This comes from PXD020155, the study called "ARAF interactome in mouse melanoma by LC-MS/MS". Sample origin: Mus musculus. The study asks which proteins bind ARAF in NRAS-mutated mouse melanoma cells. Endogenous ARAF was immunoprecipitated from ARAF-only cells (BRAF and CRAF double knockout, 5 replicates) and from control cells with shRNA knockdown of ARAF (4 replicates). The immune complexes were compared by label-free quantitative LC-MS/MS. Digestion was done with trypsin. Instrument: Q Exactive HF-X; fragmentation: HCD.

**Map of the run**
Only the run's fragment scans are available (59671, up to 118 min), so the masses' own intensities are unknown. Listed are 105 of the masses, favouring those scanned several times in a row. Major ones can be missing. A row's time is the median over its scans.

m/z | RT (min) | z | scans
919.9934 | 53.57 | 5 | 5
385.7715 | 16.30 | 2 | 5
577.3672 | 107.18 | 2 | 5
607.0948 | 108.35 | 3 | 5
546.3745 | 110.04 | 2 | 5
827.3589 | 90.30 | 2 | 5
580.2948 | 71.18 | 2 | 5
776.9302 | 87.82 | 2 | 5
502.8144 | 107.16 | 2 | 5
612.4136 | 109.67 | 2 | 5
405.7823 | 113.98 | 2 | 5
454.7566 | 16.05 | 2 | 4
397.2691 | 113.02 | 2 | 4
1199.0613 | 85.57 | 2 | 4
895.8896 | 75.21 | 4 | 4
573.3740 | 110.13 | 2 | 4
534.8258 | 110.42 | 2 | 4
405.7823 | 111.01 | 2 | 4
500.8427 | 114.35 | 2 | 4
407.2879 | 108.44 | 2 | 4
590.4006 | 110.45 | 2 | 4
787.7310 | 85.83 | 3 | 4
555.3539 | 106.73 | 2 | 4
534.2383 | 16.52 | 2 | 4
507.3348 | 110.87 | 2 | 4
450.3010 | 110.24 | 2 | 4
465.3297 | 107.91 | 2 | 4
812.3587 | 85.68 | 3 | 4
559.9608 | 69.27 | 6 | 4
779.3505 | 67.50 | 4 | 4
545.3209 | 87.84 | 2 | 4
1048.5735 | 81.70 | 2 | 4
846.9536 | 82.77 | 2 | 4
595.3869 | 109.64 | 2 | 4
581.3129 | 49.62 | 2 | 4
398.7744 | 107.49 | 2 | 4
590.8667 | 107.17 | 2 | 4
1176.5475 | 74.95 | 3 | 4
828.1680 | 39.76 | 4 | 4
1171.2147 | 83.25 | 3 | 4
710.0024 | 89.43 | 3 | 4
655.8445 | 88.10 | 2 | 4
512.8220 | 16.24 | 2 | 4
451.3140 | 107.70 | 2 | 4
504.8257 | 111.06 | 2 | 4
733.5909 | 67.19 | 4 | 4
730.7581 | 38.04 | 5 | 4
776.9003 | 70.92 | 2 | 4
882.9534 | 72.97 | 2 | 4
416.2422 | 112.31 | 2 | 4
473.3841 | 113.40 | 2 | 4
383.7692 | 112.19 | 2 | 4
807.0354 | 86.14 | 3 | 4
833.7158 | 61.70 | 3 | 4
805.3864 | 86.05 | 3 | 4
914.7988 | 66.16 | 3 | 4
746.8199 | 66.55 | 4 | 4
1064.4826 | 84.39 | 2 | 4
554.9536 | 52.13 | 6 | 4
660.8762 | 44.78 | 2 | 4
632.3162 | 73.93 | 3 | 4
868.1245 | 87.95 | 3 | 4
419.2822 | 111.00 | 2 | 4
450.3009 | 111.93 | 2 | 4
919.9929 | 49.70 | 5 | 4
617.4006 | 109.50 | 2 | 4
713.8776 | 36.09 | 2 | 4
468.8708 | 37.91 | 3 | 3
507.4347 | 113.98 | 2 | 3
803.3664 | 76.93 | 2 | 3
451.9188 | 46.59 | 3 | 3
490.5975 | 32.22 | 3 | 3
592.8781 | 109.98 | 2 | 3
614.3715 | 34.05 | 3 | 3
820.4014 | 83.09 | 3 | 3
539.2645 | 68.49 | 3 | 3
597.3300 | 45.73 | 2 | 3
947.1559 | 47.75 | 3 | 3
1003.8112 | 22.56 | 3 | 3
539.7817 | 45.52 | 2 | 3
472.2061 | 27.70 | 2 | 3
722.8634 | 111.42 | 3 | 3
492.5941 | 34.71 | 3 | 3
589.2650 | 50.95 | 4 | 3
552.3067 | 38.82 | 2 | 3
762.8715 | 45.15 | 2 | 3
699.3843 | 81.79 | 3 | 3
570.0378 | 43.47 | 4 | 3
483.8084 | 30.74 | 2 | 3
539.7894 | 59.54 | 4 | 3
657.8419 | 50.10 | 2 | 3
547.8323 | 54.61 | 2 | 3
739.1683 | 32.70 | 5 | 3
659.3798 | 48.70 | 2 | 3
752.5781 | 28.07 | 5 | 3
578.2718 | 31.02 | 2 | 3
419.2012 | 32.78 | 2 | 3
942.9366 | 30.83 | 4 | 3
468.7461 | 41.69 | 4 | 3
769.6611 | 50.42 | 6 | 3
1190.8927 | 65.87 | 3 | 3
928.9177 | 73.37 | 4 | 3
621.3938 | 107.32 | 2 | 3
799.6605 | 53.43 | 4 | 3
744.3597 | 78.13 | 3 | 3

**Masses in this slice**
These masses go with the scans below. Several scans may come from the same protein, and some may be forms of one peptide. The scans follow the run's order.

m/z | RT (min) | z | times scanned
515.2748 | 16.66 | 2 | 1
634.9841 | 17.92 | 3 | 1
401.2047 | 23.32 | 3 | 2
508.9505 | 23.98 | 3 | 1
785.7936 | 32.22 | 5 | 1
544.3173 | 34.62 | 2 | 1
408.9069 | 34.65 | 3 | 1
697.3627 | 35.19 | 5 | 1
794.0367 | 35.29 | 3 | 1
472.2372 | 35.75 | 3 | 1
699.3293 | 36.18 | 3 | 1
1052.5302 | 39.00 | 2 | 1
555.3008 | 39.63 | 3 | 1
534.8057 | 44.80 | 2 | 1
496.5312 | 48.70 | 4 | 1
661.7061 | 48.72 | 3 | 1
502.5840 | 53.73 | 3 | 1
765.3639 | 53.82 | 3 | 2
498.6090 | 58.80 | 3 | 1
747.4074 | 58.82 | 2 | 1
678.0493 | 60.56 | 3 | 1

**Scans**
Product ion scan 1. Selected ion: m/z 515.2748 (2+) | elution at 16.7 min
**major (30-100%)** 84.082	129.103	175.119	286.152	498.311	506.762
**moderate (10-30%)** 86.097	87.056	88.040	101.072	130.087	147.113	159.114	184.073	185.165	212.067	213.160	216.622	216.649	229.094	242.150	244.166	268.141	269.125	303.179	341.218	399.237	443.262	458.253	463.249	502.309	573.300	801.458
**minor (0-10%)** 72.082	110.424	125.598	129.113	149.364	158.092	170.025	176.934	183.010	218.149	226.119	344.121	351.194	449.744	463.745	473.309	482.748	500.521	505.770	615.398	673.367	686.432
Peak labels: 147.113 [y1], 218.149 [y2], 502.309 [y4], 615.398 [y5], 686.432 [y6], 801.458 [y7], 458.253 [y8++], 229.094 [b2], 344.121 [b3], 129.103 [y1-H2O], 130.087 [y1-NH3], 449.744 [y8-NH3++], 212.067 [b2-NH3], 87.056 [a1], 506.762 [precursor-NH3++], 84.082 [imm(K-NH3)], 86.097 [imm(L/I)], 88.040 [imm(D)], 101.072 [imm(Q)], 129.113 [imm(R)]
Assignment: NNDALRQAK
Probability: 99%
Protein: Vimentin (Vim, P20152) (or a close relative)

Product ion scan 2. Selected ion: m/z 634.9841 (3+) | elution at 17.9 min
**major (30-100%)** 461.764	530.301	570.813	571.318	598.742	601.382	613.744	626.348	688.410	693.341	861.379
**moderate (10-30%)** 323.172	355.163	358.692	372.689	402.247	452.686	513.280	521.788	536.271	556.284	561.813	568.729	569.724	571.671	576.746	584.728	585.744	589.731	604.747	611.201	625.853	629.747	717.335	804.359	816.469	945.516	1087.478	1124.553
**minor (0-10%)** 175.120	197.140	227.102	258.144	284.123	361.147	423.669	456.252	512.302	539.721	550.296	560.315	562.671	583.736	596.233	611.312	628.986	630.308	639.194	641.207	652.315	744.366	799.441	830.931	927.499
Peak labels: 601.382 [y6], 688.410 [y7], 816.469 [y8], 945.516 [y9], 521.788 [y10++], 550.296 [y11++], 630.308 [b6], 717.335 [b7], 804.359 [b8], 861.379 [b9], 1087.478 [b11], 799.441 [y8-NH3], 927.499 [y9-H2O], 513.280 [y10-NH3++], 744.366 [y16-NH3++], 628.986 [precursor-H2O+++], 284.123 [GPE internal], 355.163 [PEQ internal]
Assignment: RQNGSSSSGPEQSAGGIRK
Probability: 90%
Protein: Protein SPT2 homolog (Spty2d1, Q68FG3)

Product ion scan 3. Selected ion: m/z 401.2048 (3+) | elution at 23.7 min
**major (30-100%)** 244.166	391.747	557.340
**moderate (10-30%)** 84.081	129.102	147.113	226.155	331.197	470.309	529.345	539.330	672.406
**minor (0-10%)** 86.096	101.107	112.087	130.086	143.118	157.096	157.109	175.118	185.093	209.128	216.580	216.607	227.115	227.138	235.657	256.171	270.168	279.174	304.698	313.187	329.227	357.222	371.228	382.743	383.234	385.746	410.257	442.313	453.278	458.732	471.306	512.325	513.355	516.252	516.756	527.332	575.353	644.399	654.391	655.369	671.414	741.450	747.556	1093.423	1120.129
Peak labels: no assignments
Assignment: no confident match

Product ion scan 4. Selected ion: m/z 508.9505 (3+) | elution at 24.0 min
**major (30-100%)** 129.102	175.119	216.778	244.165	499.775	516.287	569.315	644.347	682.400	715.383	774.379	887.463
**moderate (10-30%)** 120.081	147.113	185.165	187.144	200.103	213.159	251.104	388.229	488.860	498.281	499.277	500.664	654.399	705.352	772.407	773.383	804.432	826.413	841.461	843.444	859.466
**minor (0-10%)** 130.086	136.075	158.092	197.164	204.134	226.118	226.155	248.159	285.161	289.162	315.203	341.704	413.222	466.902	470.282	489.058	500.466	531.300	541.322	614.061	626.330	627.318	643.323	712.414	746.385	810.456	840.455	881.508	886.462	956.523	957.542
Peak labels: 175.119 [y1], 289.162 [y2], 388.229 [y3], 516.287 [y4], 644.347 [y5], 715.383 [y6], 843.444 [y7], 956.523 [y8], 498.281 [b5], 569.315 [b6], 285.161 [b6++], 682.400 [b7], 341.704 [b7++], 810.456 [b8], 158.092 [y1-NH3], 627.318 [y5-NH3], 826.413 [y7-NH3], 470.282 [a5], 541.322 [a6], 654.399 [a7]
Assignment: ARAQAALQAQQVNR
Probability: 99%
Protein: Transcription initiation factor TFIID subunit 6 (Taf6, Q62311)

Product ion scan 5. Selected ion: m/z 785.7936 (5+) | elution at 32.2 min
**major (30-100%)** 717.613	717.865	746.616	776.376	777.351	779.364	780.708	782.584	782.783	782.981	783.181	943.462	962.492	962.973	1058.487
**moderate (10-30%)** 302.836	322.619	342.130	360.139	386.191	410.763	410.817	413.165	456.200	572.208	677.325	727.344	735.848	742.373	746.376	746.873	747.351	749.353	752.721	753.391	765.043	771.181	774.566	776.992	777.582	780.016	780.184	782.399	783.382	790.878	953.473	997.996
Peak labels: no assignments
Assignment: unknown

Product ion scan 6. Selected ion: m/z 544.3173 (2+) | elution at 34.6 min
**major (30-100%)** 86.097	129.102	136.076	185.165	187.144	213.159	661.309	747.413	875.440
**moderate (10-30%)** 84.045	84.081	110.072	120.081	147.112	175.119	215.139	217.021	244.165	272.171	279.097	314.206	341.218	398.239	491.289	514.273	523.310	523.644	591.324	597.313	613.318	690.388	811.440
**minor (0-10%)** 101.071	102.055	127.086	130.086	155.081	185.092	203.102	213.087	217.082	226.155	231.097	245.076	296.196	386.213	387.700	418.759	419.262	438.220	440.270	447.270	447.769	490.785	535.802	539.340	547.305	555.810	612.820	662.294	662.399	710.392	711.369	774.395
Peak labels: 147.112 [y1], 244.165 [y2], 341.218 [y3], 398.239 [y4], 591.324 [b5], 690.388 [b6], 747.413 [b7], 129.102 [y1-H2O], 130.086 [y1-NH3], 226.155 [y2-H2O], 662.399 [a6], 535.802 [precursor-NH3++], 84.081 [imm(K-NH3)], 86.097 [imm(L/I)], 136.076 [imm(Y)]
Assignment: RYSLAVGPPK
Probability: 99%
Protein: Protein SPT2 homolog (Spty2d1, Q68FG3)
Likely also present: VITIM[+15.9949]QNPR/2 at m/z 544.30, with 175.119 [y1], 213.159 [b2], 272.171 [y2], 314.206 [b3], 386.213 [y3], 514.273 [y4], 661.309 [y5], 774.395 [y6], 875.440 [y7]

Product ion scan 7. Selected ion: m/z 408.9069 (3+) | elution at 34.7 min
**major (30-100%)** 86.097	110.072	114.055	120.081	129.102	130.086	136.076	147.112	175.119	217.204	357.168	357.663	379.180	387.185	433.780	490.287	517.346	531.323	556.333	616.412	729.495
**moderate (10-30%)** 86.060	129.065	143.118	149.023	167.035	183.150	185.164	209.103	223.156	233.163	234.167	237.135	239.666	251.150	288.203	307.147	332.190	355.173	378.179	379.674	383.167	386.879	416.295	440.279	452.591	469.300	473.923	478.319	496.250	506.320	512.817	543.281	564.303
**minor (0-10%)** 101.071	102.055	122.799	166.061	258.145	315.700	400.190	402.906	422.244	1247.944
Peak labels: 175.119 [y1], 416.295 [y3], 517.346 [y4], 616.412 [y5], 729.495 [y6], 433.780 [y7++], 469.300 [y8++], 512.817 [y9++], 556.333 [y10++], 114.055 [b1], 86.060 [a1], 402.906 [precursor-H2O+++], 383.167 [SSAH internal], 86.097 [imm(L/I)], 110.072 [imm(H)]
Assignment: [+42.0106]-ASSAHLVTIKR
Probability: 99%
Protein: Proliferation marker protein Ki-67 (Mki67, E9PVX6)

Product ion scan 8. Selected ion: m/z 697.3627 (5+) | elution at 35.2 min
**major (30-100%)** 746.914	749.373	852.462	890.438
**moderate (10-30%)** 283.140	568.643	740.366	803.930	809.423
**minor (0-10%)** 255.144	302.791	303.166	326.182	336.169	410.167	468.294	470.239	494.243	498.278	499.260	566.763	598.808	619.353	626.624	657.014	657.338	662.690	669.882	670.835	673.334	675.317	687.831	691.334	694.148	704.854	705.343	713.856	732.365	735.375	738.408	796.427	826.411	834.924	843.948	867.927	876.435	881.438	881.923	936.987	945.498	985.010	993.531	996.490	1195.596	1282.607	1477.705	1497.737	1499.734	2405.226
Peak labels: 468.294 [y4], 619.353 [y12++], 669.882 [y13++], 746.914 [y15++], 498.278 [y15+++], 803.930 [y16++], 852.462 [y17++], 568.643 [y17+++], 993.531 [y20++], 662.690 [y20+++], 303.166 [b3], 713.856 [b15++], 1497.737 [b16], 749.373 [b16++], 826.411 [b18++], 890.438 [b19++], 255.144 [y2-NH3], 738.408 [y15-NH3++], 843.948 [y17-NH3++], 985.010 [y20-NH3++], 704.854 [b15-H2O++], 705.343 [b15-NH3++], 740.366 [b16-H2O++], 881.438 [b19-H2O++], 881.923 [b19-NH3++], 1499.734 [b32-NH3++], 283.140 [QPG internal]
Assignment: SKSPGVRQPGSNSGSAPGQPNPGTARPTLSSGPVPR
Probability: 90%
Protein: Protein SPT2 homolog (Spty2d1, Q68FG3)

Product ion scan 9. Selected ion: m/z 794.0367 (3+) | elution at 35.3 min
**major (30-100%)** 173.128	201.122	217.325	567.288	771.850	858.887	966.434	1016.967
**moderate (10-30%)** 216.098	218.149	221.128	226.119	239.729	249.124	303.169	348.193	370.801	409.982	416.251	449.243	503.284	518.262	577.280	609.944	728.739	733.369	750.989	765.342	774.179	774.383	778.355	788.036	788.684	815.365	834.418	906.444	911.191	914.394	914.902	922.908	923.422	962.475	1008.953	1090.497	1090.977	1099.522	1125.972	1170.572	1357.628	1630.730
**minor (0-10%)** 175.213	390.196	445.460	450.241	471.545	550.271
Peak labels: 218.149 [y2], 416.251 [y4], 503.284 [y5], 733.369 [y7], 834.418 [y8], 962.475 [y9], 1099.522 [y10], 550.271 [y10++], 1170.572 [y11], 771.850 [y15++], 815.365 [y16++], 858.887 [y17++], 922.908 [y18++], 966.434 [y19++], 1016.967 [y20++], 1090.497 [y21++], 201.122 [b2], 348.193 [b3], 449.243 [b4], 577.280 [y11-NH3++], 914.394 [y18-NH3++], 518.262 [b5-H2O], 765.342 [b15-NH3++], 1630.730 [b16-NH3], 173.128 [a2], 788.036 [precursor-H2O+++], 216.098 [SQ internal], 221.128 [FT-CO internal], 249.124 [FT internal], 914.902 [y18-NH3++ 13C]
Assignment: SLFTSQSSGEGEAHQTTESPTAK
Probability: 99%
Protein: Inactive tyrosine-protein kinase PEAK1 (Peak1, Q69Z38)

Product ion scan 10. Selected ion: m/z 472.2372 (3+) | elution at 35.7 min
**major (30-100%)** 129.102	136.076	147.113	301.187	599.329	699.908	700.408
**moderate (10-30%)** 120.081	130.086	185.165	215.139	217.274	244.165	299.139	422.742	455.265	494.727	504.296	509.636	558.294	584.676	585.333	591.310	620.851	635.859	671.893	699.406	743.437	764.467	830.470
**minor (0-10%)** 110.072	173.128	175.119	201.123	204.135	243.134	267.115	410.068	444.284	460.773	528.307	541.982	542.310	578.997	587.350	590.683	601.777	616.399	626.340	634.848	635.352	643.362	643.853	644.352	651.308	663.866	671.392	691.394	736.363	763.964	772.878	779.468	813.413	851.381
Peak labels: 147.113 [y1], 736.363 [y7], 851.381 [y8], 494.727 [y9++], 601.777 [y11++], 651.308 [y12++], 129.102 [y1-H2O], 130.086 [y1-NH3], 201.123 [y2-NH3], 185.165 [a2], 110.072 [imm(H)], 120.081 [imm(F)]
Assignment: IVVDHDADFQGAK
Probability: 99%
Protein: ZZ-type zinc finger-containing protein 3 (Zzz3, Q6KAQ7)

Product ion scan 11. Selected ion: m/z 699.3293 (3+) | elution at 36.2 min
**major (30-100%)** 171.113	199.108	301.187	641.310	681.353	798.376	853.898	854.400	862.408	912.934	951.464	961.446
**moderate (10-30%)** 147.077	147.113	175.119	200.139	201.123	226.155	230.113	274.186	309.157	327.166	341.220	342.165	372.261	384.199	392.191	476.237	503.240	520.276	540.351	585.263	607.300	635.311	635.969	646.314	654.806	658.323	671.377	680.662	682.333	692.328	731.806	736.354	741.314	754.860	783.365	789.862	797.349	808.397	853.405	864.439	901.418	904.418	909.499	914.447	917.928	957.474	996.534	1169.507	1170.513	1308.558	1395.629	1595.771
Peak labels: 147.113 [y1], 520.276 [y4], 607.300 [y5], 736.354 [y6], 864.439 [y7], 654.806 [y11++], 1395.629 [y12], 754.860 [y13++], 1595.771 [y14], 798.376 [y14++], 862.408 [y15++], 912.934 [y16++], 961.446 [y17++], 641.310 [y17+++], 503.240 [y4-NH3], 789.862 [y14-NH3++], 853.405 [y15-H2O++], 853.898 [y15-NH3++], 904.418 [y16-NH3++], 147.077 [a2], 309.157 [PTQ-H2O internal], 327.166 [PTQ internal], 854.400 [y15-NH3++ 13C]
Assignment: SSPTQSLSNSNEKESPFEK
Probability: 99%
Protein: Proliferation marker protein Ki-67 (Mki67, E9PVX6)

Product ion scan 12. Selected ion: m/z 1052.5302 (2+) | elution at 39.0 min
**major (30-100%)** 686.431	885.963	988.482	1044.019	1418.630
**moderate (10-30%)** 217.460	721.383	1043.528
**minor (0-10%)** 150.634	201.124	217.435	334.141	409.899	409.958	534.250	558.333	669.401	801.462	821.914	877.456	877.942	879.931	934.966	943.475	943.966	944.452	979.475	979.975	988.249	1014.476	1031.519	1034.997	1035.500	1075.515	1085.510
Relative to scan 1, the neutral mass is about 1074.51 Da heavier. The peaks in common include scan 1's y6 and y7. Moved by the same mass: that scan's b3 to 1418.630 (b13 here).
Peak labels: 686.431 [y6], 801.462 [y7], 721.383 [y13++], 885.963 [y16++], 943.475 [y17++], 334.141 [b3], 534.250 [b5], 1075.515 [b10], 1418.630 [b13], 879.931 [b16++], 943.966 [b17++], 979.475 [b18++], 201.124 [y2-NH3], 669.401 [y6-NH3], 877.456 [y16-NH3++], 1043.528 [precursor-H2O++], 1044.019 [precursor-NH3++], 979.975 [b18++ 13C]
Assignment: FADLSEAANRNNDALRQAK
Probability: 99%
Protein: Vimentin (Vim, P20152)

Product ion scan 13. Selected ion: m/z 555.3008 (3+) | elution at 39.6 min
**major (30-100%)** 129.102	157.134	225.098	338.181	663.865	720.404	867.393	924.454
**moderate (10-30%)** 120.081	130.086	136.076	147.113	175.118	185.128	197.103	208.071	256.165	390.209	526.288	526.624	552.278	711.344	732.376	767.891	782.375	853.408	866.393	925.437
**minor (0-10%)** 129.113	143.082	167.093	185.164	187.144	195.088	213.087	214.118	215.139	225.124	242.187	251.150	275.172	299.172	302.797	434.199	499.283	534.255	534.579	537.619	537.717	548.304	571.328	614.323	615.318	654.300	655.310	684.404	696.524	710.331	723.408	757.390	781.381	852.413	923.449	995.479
Peak labels: 175.118 [y1], 390.209 [y3], 614.323 [y10++], 663.865 [y11++], 720.404 [y12++], 526.288 [y13+++], 225.098 [b2], 338.181 [b3], 552.278 [b5], 757.390 [y6-NH3], 499.283 [y8-H2O++], 548.304 [y9-NH3++], 571.328 [b10-H2O++], 197.103 [a2], 129.113 [imm(R)], 526.624 [y13+++ 13C]
Assignment: SHLVDPQILRDQSR
Probability: 90%
Protein: Inactive tyrosine-protein kinase PEAK1 (Peak1, Q69Z38)
Likely also present: ALAAAGYDVEK/2 at m/z 554.29, with 147.113 [y1], 185.128 [b2], 256.165 [b3], 710.331 [y6], 852.413 [y8], 923.449 [y9]

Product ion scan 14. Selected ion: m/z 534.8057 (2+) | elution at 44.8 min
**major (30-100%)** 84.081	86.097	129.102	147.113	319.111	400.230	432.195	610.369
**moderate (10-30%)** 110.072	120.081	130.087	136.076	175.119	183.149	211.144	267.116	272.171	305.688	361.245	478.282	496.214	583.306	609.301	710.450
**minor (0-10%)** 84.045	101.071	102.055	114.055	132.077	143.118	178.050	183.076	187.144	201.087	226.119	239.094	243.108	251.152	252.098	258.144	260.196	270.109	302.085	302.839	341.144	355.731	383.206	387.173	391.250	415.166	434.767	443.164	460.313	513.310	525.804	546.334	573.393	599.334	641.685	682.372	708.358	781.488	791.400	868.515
Against scan 7, the neutral mass is about 156.10 Da lighter. Recurring here: that scan's b1. Shifted by that mass, divided by the ion's charge: that scan's y3 to 260.196 (y2 here), y4 to 361.245 (y3 here), y5 to 460.313 (y4 here), y6 to 573.393 (y5 here), y7++ to 355.731 (y6++ here).
Peak labels: 147.113 [y1], 260.196 [y2], 361.245 [y3], 460.313 [y4], 573.393 [y5], 710.450 [y6], 355.731 [y6++], 781.488 [y7], 391.250 [y7++], 868.515 [y8], 434.767 [y8++], 478.282 [y9++], 114.055 [b1], 201.087 [b2], 496.214 [b5], 609.301 [b6], 708.358 [b7], 129.102 [y1-H2O], 130.087 [y1-NH3], 183.076 [b2-H2O], 270.109 [b3-H2O], 341.144 [b4-H2O], 791.400 [b8-H2O], 525.804 [precursor-H2O++], 84.081 [imm(K-NH3)], 86.097 [imm(L/I)], 110.072 [imm(H)]
Assignment: [+42.0106]-ASSAHLVTIK
Probability: 99%
Protein: Proliferation marker protein Ki-67 (Mki67, E9PVX6)

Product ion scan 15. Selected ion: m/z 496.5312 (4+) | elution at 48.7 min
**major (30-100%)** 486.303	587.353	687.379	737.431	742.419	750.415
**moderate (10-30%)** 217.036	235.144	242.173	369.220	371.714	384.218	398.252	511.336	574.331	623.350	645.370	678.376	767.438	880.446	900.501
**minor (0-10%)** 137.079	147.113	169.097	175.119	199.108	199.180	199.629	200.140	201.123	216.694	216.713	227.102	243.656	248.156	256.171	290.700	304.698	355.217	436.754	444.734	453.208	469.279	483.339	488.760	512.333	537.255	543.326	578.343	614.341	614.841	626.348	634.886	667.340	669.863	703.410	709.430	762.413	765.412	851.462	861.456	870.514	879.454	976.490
Peak labels: 175.119 [y1], 574.331 [y5], 645.370 [y6], 742.419 [y7], 371.714 [y7++], 870.514 [y8], 578.343 [y11++], 634.886 [y12++], 703.410 [y13++], 469.279 [y13+++], 235.144 [a2], 453.208 [SEVH internal]
Assignment: VYSEVHLTLAKPASVVNR
Probability: 90%
Protein: Synaptopodin (Synpo, Q8CC35)
Likely also present: LQRLPEYTPRTL/3 at m/z 496.28, with 398.252 [b3], 486.303 [y4], 511.336 [b4], 587.353 [y5], 737.431 [b6], 750.415 [y6], 879.454 [y7]

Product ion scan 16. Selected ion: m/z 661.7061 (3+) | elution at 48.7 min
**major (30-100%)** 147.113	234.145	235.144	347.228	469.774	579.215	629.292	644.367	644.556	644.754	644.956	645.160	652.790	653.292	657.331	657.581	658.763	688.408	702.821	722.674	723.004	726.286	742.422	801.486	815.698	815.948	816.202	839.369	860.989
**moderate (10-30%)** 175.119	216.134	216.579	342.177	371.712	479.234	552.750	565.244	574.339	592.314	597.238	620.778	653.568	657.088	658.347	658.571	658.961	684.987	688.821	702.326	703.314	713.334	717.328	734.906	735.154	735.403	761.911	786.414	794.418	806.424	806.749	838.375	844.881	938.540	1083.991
The same neutral mass as scan 15, in a different charge state and at about the same time. Recurring here: that scan's y1, y5, y7 and y7++.
Peak labels: 175.119 [y1], 574.339 [y5], 742.422 [y7], 371.712 [y7++], 860.989 [y16++], 235.144 [a2]
Assignment: VYSEVHLTLAKPASVVNR
Probability: 60%
Protein: Synaptopodin (Synpo, Q8CC35), if the peptide is right

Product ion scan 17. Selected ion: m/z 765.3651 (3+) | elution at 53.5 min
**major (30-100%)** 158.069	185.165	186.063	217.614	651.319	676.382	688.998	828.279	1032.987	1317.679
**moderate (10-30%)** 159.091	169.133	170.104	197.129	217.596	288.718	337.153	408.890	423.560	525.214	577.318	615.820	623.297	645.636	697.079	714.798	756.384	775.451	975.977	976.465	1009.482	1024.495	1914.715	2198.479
Peak labels: no assignments
Assignment: unknown

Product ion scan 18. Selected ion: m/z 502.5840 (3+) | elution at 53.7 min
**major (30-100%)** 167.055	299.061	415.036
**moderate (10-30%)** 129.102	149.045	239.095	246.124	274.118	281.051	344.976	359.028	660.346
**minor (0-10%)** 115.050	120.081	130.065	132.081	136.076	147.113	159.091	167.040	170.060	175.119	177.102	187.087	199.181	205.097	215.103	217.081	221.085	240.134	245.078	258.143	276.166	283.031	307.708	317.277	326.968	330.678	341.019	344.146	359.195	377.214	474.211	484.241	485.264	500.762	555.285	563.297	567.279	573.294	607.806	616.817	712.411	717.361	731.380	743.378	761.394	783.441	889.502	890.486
Peak labels: 175.119 [y1], 276.166 [y2], 377.214 [y3], 563.297 [y4], 660.346 [y5], 330.678 [y5++], 761.394 [y6], 567.279 [y9++], 616.817 [y10++], 274.118 [b2], 743.378 [y6-H2O], 500.762 [y8-H2O++], 607.806 [y10-H2O++], 246.124 [a2], 159.091 [imm(W)]
Assignment: SWVDEKTPWTTR
Probability: 98%
Protein: Transcription initiation factor TFIID subunit 6 (Taf6, Q62311)

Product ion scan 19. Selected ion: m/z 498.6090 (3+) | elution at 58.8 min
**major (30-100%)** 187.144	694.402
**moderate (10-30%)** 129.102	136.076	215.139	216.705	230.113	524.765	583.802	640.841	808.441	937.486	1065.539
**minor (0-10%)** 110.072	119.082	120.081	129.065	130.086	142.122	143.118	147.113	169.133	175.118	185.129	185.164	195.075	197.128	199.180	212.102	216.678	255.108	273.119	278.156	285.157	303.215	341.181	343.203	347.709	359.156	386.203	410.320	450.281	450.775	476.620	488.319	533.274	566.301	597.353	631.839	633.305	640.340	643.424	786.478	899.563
Peak labels: 147.113 [y1], 303.215 [y2], 450.281 [y3], 597.353 [y4], 694.402 [y5], 347.709 [y5++], 808.441 [y6], 937.486 [y7], 1065.539 [y8], 533.274 [y8++], 583.802 [y9++], 640.340 [y10++], 215.139 [b2], 129.102 [y1-H2O], 130.086 [y1-NH3], 524.765 [y8-NH3++], 631.839 [y10-NH3++], 197.128 [b2-H2O], 187.144 [a2], 212.102 [NP internal], 230.113 [TQ internal], 359.156 [TQE internal], 120.081 [imm(F)], 640.841 [y10++ 13C]
Assignment: TLLTQENPFFRK
Probability: 99%
Protein: RNA cytosine C(5)-methyltransferase NSUN2 (Nsun2, Q1HFZ0)

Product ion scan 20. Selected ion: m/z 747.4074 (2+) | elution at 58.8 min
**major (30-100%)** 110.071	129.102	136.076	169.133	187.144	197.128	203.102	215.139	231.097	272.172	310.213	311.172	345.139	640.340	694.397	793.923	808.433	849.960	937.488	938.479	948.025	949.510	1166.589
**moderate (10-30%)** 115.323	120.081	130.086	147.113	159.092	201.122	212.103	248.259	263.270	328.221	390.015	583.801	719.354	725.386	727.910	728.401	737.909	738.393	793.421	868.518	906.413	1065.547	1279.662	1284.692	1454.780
Same neutral mass as scan 19, at another charge and at about the same time. Shared peaks include scan 19's b2, y1, y5, y6, y7, y8, y9++ and y10++.
Peak labels: 147.113 [y1], 694.397 [y5], 808.433 [y6], 937.488 [y7], 1065.547 [y8], 1166.589 [y9], 583.801 [y9++], 1279.662 [y10], 640.340 [y10++], 215.139 [b2], 328.221 [b3], 129.102 [y1-H2O], 130.086 [y1-NH3], 197.128 [b2-H2O], 310.213 [b3-H2O], 187.144 [a2], 738.393 [precursor-H2O++], 120.081 [imm(F)]
Assignment: TLLTQENPFFRK
Probability: 99%
Protein: RNA cytosine C(5)-methyltransferase NSUN2 (Nsun2, Q1HFZ0)

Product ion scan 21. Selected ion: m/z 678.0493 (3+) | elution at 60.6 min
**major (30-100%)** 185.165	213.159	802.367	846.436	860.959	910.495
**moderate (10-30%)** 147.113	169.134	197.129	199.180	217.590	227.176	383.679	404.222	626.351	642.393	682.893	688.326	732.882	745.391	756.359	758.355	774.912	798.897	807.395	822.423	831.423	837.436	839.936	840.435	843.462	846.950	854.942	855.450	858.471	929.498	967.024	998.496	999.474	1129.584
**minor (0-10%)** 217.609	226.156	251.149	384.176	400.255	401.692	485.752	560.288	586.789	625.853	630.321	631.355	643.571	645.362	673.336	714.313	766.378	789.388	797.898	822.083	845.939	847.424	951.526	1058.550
Peak labels: 147.113 [y1], 860.959 [y16++], 910.495 [y17++], 967.024 [y18++], 213.159 [b2], 1129.584 [y11-NH3], 185.165 [a2]
Assignment: VLVGDFVRGSTSFVRPPAK
Probability: 85%
Protein: Protein mono-ADP-ribosyltransferase PARP12 (Parp12, Q8BZ20)

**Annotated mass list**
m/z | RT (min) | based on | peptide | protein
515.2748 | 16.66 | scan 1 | NNDALRQAK | Vim (or a close relative)
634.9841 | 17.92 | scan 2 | RQNGSSSSGPEQSAGGIRK | Spty2d1
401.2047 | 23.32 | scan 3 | unlabelled | -
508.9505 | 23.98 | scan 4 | ARAQAALQAQQVNR | Taf6
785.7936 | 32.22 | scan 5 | unlabelled | -
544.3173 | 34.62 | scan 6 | RYSLAVGPPK | Spty2d1
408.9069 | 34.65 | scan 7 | [+42.0106]-ASSAHLVTIKR | Mki67
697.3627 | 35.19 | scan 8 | SKSPGVRQPGSNSGSAPGQPNPGTARPTLSSGPVPR | Spty2d1
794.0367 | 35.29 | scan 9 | SLFTSQSSGEGEAHQTTESPTAK | Peak1
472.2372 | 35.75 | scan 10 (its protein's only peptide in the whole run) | IVVDHDADFQGAK | Zzz3 (rests on one peptide)
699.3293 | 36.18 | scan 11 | SSPTQSLSNSNEKESPFEK | Mki67
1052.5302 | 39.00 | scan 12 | FADLSEAANRNNDALRQAK | Vim
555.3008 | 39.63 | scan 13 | SHLVDPQILRDQSR | Peak1
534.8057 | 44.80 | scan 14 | [+42.0106]-ASSAHLVTIK | Mki67
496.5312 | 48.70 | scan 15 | VYSEVHLTLAKPASVVNR | Synpo
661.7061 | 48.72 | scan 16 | VYSEVHLTLAKPASVVNR (uncertain) | Synpo, if the peptide is right
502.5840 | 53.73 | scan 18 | SWVDEKTPWTTR | Taf6
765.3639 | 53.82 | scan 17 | unlabelled | -
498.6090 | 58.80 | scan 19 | TLLTQENPFFRK | Nsun2
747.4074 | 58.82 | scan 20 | TLLTQENPFFRK | Nsun2
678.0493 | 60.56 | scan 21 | VLVGDFVRGSTSFVRPPAK | Parp12

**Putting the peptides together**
- Scans 1 and 12: 2 peptides of Vimentin (Vim, P20152). These scans cover residues 295-313 of its 466 residues. 1 of the peptides could also come from a close relative.
- Scans 2, 6 and 8: 3 peptides of Protein SPT2 homolog (Spty2d1, Q68FG3). These scans cover residues 22-31 and 363-417 of its 682 residues.
- Scans 4 and 18: 2 peptides of Transcription initiation factor TFIID subunit 6 (Taf6, Q62311). These scans cover residues 362-373 and 466-479 of its 678 residues.
- Scans 7, 11 and 14: 3 peptides of Proliferation marker protein Ki-67 (Mki67, E9PVX6). These scans cover residues 2-12 and 212-230 of its 3177 residues.
- Scans 9 and 13: 2 peptides of Inactive tyrosine-protein kinase PEAK1 (Peak1, Q69Z38). These scans cover residues 818-840 and 1552-1565 of its 1735 residues.